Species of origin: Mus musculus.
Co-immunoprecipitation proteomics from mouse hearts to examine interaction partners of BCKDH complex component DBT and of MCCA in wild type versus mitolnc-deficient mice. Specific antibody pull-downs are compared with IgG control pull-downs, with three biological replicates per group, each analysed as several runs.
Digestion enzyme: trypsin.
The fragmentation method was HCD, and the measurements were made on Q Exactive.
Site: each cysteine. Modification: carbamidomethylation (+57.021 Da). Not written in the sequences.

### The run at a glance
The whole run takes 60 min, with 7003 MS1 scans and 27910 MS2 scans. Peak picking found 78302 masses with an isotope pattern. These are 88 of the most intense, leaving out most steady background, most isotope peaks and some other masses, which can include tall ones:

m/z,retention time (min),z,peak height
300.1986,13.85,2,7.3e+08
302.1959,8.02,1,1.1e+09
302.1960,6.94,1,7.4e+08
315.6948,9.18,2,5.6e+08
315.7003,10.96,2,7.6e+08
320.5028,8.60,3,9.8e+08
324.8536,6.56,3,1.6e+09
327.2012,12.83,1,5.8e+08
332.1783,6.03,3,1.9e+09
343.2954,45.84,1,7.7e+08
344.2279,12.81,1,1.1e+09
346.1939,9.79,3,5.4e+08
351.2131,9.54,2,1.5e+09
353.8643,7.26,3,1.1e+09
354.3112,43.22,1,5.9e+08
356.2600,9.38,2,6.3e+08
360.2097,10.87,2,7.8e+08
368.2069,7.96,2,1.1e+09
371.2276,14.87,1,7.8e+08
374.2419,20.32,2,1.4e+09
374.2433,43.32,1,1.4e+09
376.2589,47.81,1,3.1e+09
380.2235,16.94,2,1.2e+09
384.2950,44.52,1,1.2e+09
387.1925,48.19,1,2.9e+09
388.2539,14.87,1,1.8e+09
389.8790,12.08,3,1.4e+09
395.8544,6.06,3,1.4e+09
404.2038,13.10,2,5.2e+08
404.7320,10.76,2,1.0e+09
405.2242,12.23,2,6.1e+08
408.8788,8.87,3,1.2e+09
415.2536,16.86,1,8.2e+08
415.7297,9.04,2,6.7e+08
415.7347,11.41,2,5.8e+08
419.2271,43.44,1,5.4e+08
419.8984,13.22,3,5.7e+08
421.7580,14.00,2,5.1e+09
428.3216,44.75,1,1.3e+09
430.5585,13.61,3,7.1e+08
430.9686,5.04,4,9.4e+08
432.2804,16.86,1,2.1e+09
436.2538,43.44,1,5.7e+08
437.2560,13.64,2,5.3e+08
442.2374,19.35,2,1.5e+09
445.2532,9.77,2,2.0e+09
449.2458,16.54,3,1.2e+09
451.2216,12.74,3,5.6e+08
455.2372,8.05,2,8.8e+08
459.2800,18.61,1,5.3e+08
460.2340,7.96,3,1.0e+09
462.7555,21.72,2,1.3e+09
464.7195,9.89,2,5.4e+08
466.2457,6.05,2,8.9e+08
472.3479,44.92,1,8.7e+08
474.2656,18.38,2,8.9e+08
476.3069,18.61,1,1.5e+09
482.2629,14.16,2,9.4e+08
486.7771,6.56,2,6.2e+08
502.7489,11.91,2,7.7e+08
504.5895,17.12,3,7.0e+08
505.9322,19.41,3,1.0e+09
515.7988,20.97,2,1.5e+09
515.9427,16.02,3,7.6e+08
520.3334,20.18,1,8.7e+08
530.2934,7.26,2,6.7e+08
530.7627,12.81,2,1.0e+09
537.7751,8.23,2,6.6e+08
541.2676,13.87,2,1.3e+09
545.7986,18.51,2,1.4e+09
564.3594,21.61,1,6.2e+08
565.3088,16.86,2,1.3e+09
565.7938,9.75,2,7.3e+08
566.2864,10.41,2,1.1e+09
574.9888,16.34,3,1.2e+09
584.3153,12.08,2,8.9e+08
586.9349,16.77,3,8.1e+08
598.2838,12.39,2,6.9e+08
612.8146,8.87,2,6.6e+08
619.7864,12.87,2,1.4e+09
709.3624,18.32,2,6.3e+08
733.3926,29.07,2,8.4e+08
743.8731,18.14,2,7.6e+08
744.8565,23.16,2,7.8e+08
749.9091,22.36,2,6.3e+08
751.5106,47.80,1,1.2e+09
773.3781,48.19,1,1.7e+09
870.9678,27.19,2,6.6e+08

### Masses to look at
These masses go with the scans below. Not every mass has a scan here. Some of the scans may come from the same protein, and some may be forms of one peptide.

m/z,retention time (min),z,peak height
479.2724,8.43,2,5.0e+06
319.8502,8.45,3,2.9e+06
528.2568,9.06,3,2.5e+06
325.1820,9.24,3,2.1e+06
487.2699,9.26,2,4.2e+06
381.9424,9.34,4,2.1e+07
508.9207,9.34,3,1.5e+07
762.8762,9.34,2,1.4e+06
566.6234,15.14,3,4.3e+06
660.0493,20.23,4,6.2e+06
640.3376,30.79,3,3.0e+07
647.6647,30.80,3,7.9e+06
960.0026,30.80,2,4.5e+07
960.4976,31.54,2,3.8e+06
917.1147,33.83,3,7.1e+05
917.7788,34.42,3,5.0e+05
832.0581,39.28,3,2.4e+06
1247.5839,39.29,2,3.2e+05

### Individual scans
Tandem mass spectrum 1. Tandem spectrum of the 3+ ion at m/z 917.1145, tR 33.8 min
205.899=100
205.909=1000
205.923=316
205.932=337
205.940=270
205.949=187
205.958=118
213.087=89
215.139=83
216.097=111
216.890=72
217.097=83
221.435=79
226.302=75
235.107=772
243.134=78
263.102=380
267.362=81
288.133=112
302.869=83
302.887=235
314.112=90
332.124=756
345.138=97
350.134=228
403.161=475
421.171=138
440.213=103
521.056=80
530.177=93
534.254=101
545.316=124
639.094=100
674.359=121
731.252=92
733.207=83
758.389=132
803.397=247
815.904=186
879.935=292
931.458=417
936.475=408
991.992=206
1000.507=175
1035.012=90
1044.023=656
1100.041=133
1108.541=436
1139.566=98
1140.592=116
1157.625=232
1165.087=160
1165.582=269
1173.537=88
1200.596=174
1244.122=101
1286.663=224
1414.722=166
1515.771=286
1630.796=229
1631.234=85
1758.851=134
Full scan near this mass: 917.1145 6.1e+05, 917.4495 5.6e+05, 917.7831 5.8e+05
Peptide matches:
1. DFSALESQLQDTQELLQEENRQK: 99%
Source protein: Myosin-9 (Myh9, Q8VDD5)
Peak identities:
545.316 y4
674.359 y5
803.397 y6
931.458 y7
1157.625 y9
1286.663 y10
1414.722 y11
1515.771 y12
758.389 y12++
1630.796 y13
815.904 y13++
1758.851 y14
879.935 y14++
936.475 y15++
1000.507 y16++
1044.023 y17++
1108.541 y18++
1165.087 y19++
1200.596 y20++
1244.122 y21++
263.102 b2
350.134 b3
421.171 b4
534.254 b5
1140.592 y9-NH3
991.992 y16-NH3++
1035.012 y17-H2O++
1100.041 y18-NH3++
332.124 b3-H2O
403.161 b4-H2O
235.107 a2
215.139 int(LE-CO)
216.097 int(SQ)
243.134 int(LE)
345.138 int(ESQ)
1165.582 y19++ M+1

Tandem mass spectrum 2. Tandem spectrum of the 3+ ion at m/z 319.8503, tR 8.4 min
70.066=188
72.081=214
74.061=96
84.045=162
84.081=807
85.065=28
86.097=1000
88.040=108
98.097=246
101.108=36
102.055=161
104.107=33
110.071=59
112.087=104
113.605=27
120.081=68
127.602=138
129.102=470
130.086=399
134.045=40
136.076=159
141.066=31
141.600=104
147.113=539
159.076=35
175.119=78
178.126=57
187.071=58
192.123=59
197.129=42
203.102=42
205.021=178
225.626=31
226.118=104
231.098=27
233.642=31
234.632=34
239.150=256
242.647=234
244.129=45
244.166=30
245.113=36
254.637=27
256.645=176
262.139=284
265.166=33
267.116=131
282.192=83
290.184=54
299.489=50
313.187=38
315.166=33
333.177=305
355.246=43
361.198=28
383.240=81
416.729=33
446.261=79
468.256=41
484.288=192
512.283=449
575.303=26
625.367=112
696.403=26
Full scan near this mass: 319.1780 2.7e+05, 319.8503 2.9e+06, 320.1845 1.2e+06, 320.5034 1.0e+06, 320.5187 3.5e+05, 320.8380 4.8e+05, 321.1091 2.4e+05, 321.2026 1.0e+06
Peptide matches:
1. (+26)-VRTELADK: 90%
Source protein: Myosin-9 (Myh9, Q8VDD5) (or a close relative)
Peak identities:
147.113 y1
74.061 y1++
262.139 y2
333.177 y3
446.261 y4
575.303 y5
416.729 y7++
282.192 b2
141.600 b2++
383.240 b3
192.123 b3++
512.283 b4
256.645 b4++
625.367 b5
313.187 b5++
696.403 b6
129.102 y1-H2O
130.086 y1-NH3
244.129 y2-H2O
245.113 y2-NH3
315.166 y3-H2O
265.166 b2-NH3
98.097 a1
355.246 a3
484.288 a4
159.076 int(AD-CO)
187.071 int(AD)
203.102 int(TE-CO)
231.098 int(TE)
72.081 imm(V)
84.045 imm(E-H2O)
84.081 imm(K-NH3)
86.097 imm(L/I)
88.040 imm(D)
101.108 imm(K)
102.055 imm(E)
112.087 imm(R-NH3)

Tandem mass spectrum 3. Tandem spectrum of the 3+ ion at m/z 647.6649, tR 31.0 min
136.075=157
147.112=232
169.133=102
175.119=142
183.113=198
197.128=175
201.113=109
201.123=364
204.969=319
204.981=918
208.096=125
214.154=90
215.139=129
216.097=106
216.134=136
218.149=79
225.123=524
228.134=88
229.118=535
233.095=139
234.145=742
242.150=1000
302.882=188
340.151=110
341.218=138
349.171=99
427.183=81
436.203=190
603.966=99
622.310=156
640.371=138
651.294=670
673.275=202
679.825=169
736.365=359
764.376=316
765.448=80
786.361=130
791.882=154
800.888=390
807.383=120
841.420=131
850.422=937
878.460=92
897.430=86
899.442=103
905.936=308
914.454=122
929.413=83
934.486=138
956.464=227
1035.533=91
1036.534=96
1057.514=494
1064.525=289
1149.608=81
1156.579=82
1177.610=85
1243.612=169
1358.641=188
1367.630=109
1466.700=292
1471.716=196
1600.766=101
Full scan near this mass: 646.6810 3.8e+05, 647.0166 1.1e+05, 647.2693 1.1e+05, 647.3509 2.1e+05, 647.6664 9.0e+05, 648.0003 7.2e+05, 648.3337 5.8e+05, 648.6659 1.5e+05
Peptide matches: no reliable match

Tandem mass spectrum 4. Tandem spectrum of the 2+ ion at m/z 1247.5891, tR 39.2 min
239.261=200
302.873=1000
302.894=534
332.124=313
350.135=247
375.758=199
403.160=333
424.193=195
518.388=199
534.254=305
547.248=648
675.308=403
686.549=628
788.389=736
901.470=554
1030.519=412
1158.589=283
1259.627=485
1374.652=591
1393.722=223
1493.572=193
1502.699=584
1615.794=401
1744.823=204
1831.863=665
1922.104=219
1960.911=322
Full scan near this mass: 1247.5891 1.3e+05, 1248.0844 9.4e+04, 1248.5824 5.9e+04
Peptide matches:
1. DFSALESQ(deam)LQDTQELLQEENR: 98%
Source protein: Myosin-9 (Myh9, Q8VDD5)
Peak identities:
547.248 y4
675.308 y5
788.389 y6
901.470 y7
1030.519 y8
1158.589 y9
1259.627 y10
1374.652 y11
1502.699 y12
1615.794 y13
1744.823 y14
1831.863 y15
1960.911 y16
350.135 b3
534.254 b5
332.124 b3-H2O
403.160 b4-H2O

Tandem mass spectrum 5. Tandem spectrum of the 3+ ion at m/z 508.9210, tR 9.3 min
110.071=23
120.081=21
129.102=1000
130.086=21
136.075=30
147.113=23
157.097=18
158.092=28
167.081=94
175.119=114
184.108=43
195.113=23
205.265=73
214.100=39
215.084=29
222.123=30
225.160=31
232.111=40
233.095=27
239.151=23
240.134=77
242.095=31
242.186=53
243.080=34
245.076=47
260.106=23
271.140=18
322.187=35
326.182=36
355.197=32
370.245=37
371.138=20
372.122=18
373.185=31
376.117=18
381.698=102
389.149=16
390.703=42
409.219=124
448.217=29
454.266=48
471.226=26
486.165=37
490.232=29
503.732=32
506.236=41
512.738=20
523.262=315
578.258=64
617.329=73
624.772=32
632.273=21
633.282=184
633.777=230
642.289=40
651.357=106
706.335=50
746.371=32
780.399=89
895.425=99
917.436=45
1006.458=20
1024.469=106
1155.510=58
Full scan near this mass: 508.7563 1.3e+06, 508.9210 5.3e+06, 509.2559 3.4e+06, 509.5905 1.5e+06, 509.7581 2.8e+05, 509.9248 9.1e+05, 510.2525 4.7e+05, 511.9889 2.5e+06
Peptide matches:
1. LKQMEDEKNSFR: 99%
Source protein: Myosin-9 (Myh9, Q8VDD5)
Peak identities:
175.119 y1
322.187 y2
409.219 y3
523.262 y4
651.357 y5
326.182 y5++
780.399 y6
390.703 y6++
895.425 y7
448.217 y7++
1024.469 y8
512.738 y8++
1155.510 y9
578.258 y9++
642.289 y10++
706.335 y11++
471.226 y11+++
242.186 b2
370.245 b3
373.185 b6++
158.092 y1-NH3
506.236 y4-NH3
381.698 y6-H2O++
1006.458 y8-H2O
503.732 y8-H2O++
633.282 y10-H2O++
633.777 y10-NH3++
225.160 b2-NH3
232.111 int(QM-CO)
245.076 int(ED)
260.106 int(QM)
371.138 int(QME-H2O)
376.117 int(MED)
389.149 int(QME)
120.081 imm(F)

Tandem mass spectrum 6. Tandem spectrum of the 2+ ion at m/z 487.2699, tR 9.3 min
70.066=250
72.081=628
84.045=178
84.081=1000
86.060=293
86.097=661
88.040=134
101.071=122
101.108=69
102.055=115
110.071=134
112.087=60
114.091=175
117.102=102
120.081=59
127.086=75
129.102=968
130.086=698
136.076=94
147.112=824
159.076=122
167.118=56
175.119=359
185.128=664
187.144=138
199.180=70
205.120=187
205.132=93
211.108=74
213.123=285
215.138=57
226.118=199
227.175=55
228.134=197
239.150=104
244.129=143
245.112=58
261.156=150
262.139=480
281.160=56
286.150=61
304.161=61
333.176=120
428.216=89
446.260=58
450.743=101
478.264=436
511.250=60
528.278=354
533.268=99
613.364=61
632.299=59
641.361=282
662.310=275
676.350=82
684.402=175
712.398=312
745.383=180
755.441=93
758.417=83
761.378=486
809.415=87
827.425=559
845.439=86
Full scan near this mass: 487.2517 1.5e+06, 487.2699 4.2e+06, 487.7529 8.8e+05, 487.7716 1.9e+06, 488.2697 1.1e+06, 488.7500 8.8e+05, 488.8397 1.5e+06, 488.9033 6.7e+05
Compared with scan 2, this peptide measures about 16.00 Da heavier. The peaks in common include scan 2's y1, y2, y3 and y4. Moved by the same mass: scan 2's b4 to 528.278, b5 to 641.361, b6 to 712.398.
Peptide matches:
1. (ac)-VRTELADK: 90%
Source protein: Myosin-9 (Myh9, Q8VDD5) (or a close relative)
Peak identities:
147.112 y1
262.139 y2
333.176 y3
446.260 y4
676.350 y6
528.278 b4
641.361 b5
712.398 b6
827.425 b7
129.102 y1-H2O
130.086 y1-NH3
244.129 y2-H2O
245.112 y2-NH3
281.160 b2-NH3
511.250 b4-NH3
809.415 b7-H2O
114.091 a1
613.364 a5
684.402 a6
478.264 precursor-H2O++
185.128 int(LA)
72.081 imm(V)
84.045 imm(E-H2O)
84.081 imm(K-NH3)
86.097 imm(L/I)
88.040 imm(D)
101.108 imm(K)
102.055 imm(E)
112.087 imm(R-NH3)

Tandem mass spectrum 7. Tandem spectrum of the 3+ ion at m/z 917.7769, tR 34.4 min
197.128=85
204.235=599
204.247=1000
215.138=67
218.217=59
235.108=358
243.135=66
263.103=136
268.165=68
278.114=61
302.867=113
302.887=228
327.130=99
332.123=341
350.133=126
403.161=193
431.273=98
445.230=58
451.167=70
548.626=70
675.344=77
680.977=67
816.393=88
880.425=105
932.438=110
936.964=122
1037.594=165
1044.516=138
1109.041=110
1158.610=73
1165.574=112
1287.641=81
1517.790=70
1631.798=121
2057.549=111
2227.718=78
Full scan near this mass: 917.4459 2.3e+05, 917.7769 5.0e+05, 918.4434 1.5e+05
Peptide matches:
1. DFSALESQLQDTQELLQEEN(deam)RQK as its M+1 isotope: 90%
Source protein: Myosin-9 (Myh9, Q8VDD5)
Peak identities:
431.273 y3
675.344 y5
932.438 y7
1158.610 y9
1287.641 y10
1631.798 y13
816.393 y13++
880.425 y14++
936.964 y15++
1044.516 y17++
1109.041 y18++
1165.574 y19++
263.103 b2
350.133 b3
332.123 b3-H2O
403.161 b4-H2O
235.108 a2
215.138 int(LE-CO)
243.135 int(LE)

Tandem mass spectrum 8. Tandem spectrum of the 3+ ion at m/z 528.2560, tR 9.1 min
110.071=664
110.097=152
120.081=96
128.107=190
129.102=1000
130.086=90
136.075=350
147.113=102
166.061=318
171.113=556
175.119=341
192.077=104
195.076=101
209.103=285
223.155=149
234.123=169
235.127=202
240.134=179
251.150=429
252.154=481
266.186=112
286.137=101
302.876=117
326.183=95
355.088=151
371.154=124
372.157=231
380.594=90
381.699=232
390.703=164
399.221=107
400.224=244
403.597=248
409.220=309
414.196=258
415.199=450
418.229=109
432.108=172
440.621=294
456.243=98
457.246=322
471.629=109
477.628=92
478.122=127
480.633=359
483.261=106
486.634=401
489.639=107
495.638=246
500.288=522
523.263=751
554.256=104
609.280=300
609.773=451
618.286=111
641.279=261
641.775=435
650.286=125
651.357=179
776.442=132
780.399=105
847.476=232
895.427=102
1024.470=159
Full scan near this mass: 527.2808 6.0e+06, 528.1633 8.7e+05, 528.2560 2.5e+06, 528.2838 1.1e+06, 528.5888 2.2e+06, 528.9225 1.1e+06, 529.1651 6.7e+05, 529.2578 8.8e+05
Compared with scan 5, this peptide measures about 58.00 Da heavier. The peaks in common include scan 5's y3, y4, y5, y5++, y6, y6++, y7 and y8.
Peptide matches:
1. LK(ac)QM(ox)EDEKNSFR: 65%
2. (ac)-LKQM(ox)EDEKNSFR: 30%
Too few site-determining ions to place the modification firmly.
Source protein: Myosin-9 (Myh9, Q8VDD5)
Peak identities (best match):
175.119 y1
409.220 y3
523.263 y4
651.357 y5
326.183 y5++
780.399 y6
390.703 y6++
895.427 y7
1024.470 y8
650.286 y10++
381.699 y6-H2O++
618.286 y10-CH4SO++
641.279 y10-H2O++
641.775 y10-NH3++
266.186 b2-H2O
120.081 imm(F)

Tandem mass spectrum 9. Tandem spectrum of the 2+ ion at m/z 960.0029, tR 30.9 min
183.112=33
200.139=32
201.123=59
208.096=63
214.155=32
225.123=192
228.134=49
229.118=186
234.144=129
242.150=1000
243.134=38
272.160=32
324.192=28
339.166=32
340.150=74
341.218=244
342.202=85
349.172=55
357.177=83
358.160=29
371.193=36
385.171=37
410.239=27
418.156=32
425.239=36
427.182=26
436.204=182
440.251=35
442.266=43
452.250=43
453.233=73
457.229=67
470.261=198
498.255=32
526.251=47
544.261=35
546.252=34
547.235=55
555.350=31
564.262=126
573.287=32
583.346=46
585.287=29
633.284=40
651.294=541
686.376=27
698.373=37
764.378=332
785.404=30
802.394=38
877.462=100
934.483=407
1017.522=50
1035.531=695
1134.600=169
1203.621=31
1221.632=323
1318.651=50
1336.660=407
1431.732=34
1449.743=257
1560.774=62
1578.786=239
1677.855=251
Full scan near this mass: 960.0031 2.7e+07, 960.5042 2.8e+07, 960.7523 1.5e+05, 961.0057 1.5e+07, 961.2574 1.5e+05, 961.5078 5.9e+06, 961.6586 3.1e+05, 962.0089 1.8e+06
Peptide matches:
1. LQVELDSVTGLLSQSDSK: 99%
Source protein: Myosin-9 (Myh9, Q8VDD5)
Peak identities:
234.144 y2
349.172 y3
436.204 y4
564.262 y5
651.294 y6
764.378 y7
877.462 y8
934.483 y9
1035.531 y10
1134.600 y11
1221.632 y12
1336.660 y13
1449.743 y14
1578.786 y15
1677.855 y16
242.150 b2
341.218 b3
470.261 b4
583.346 b5
698.373 b6
785.404 b7
546.252 y5-H2O
547.235 y5-NH3
633.284 y6-H2O
1017.522 y10-H2O
1203.621 y12-H2O
1318.651 y13-H2O
1431.732 y14-H2O
1560.774 y15-H2O
225.123 b2-NH3
324.192 b3-NH3
452.250 b4-H2O
453.233 b4-NH3
214.155 a2
442.266 a4
555.350 a5
183.112 int(VT-H2O)
200.139 int(QV-CO)
201.123 int(VT)
228.134 int(QV)
229.118 int(VE)
243.134 int(EL)
272.160 int(TGL)
339.166 int(QVE-H2O)
340.150 int(ELD-H2O)
342.202 int(VEL)
357.177 int(QVE)
358.160 int(ELD)
418.156 int(SQSD)
457.229 int(VELD)

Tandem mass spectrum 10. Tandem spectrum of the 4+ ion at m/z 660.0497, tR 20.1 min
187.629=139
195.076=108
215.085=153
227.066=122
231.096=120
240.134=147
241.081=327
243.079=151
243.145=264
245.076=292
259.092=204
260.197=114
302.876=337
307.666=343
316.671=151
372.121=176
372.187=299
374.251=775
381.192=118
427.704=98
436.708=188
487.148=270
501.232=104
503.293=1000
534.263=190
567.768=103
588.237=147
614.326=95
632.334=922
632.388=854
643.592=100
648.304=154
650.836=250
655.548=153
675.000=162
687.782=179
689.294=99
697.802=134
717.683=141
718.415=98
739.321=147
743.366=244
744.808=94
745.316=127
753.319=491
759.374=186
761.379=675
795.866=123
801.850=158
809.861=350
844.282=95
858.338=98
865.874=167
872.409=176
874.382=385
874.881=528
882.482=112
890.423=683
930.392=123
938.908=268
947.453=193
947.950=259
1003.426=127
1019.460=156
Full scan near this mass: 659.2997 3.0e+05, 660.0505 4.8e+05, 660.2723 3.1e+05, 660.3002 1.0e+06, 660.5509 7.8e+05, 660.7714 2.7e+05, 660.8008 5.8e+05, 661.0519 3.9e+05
Peptide matches:
1. (pyro)-QMEDEKNSFREQLEEEEEAKR: 99%
Source protein: Myosin-9 (Myh9, Q8VDD5)
Peak identities:
374.251 y3
187.629 y3++
503.293 y4
632.334 y5
316.671 y5++
761.379 y6
381.192 y6++
890.423 y7
1019.460 y8
947.453 y15++
717.683 y17+++
243.079 b2
372.121 b3
487.148 b4
858.338 b7
689.294 b11++
753.319 b12++
809.861 b13++
874.382 b14++
938.908 b15++
1003.426 b16++
243.145 y4-H2O++
614.326 y5-H2O
307.666 y5-H2O++
743.366 y6-H2O
372.187 y6-H2O++
872.409 y7-H2O
436.708 y7-H2O++
501.232 y8-H2O++
744.808 b12-NH3++
865.874 b14-NH3++
930.392 b15-NH3++
215.085 a2
655.548 precursor-H2O++++
227.066 int(ED-H2O)
231.096 int(EE-CO)
241.081 int(EE-H2O)
245.076 int(ED)
259.092 int(EE)
745.316 b12-NH3++ M+1
874.881 b14++ M+1
947.950 y15++ M+1

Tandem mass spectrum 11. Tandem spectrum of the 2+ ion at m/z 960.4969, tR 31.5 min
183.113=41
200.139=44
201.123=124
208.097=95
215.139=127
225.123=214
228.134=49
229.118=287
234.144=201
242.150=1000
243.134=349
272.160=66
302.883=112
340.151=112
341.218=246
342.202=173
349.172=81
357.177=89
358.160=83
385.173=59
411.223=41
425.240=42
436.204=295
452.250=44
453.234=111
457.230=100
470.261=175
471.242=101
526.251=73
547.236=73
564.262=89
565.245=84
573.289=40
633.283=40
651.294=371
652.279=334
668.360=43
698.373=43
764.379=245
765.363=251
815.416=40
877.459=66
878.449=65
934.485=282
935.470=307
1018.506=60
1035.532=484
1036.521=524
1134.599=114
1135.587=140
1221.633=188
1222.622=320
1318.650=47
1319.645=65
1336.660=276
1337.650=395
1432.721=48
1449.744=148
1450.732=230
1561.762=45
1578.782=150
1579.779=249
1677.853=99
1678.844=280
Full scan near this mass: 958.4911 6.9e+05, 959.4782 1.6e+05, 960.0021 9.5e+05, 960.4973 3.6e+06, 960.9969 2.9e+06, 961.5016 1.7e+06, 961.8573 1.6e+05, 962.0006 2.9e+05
Peptide matches:
1. LQVELDSVTGLLSQSDSK as its M+1 isotope: 40%
2. LQVELDSVTGLLSQ(deam)SDSK: 35%
Either deamidation, or the instrument picked a heavier isotope.
Source protein: Myosin-9 (Myh9, Q8VDD5), if the peptide is right
Peak identities (best match):
234.144 y2
349.172 y3
436.204 y4
564.262 y5
651.294 y6
764.379 y7
877.459 y8
934.485 y9
1035.532 y10
1134.599 y11
1221.633 y12
1336.660 y13
1449.744 y14
1578.782 y15
1677.853 y16
242.150 b2
341.218 b3
470.261 b4
698.373 b6
547.236 y5-NH3
633.283 y6-H2O
1018.506 y10-NH3
1318.650 y13-H2O
1432.721 y14-NH3
1561.762 y15-NH3
225.123 b2-NH3
452.250 b4-H2O
453.234 b4-NH3
183.113 int(VT-H2O)
200.139 int(QV-CO)
201.123 int(VT)
215.139 int(EL-CO)
228.134 int(QV)
229.118 int(VE)
243.134 int(EL)
272.160 int(TGL)
340.151 int(ELD-H2O)
342.202 int(VEL)
357.177 int(QVE)
358.160 int(ELD)
457.230 int(VELD)
1319.645 y13-H2O M+1
1579.779 y15 M+1
1678.844 y16 M+1

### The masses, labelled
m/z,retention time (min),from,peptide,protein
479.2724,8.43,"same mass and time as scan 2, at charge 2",(+26)-VRTELADK,Myh9 (or a close relative)
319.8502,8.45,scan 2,(+26)-VRTELADK,Myh9 (or a close relative)
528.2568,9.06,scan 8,LK(ac)QM(ox)EDEKNSFR (site uncertain),Myh9
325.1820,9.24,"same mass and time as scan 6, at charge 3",(ac)-VRTELADK,Myh9 (or a close relative)
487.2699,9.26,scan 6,(ac)-VRTELADK,Myh9 (or a close relative)
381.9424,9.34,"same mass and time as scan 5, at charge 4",LKQMEDEKNSFR,Myh9
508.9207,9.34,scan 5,LKQMEDEKNSFR,Myh9
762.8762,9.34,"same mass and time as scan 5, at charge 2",LKQMEDEKNSFR,Myh9
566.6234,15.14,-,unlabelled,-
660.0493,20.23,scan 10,(pyro)-QMEDEKNSFREQLEEEEEAKR,Myh9
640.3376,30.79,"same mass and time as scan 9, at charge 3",LQVELDSVTGLLSQSDSK,Myh9
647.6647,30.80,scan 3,unlabelled,-
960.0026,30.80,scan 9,LQVELDSVTGLLSQSDSK,Myh9
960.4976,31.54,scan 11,LQVELDSVTGLLSQSDSK as its M+1 isotope (only a guess),"Myh9, if the peptide is right"
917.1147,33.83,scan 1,DFSALESQLQDTQELLQEENRQK,Myh9
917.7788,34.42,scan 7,DFSALESQLQDTQELLQEEN(deam)RQK as its M+1 isotope,Myh9
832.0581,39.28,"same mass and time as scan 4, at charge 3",DFSALESQ(deam)LQDTQELLQEENR,Myh9
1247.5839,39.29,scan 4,DFSALESQ(deam)LQDTQELLQEENR,Myh9

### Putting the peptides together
- Scans 1, 2, 4, 5, 6, 7, 8, 9 and 10: 6 peptides of Myosin-9 (Myh9, Q8VDD5). These scans cover residues 1267-1274, 1278-1295, 1302-1324 and 1331-1353 of its 1960 residues. 1 of the peptides could also come from a close relative. Scan 11 may belong here too.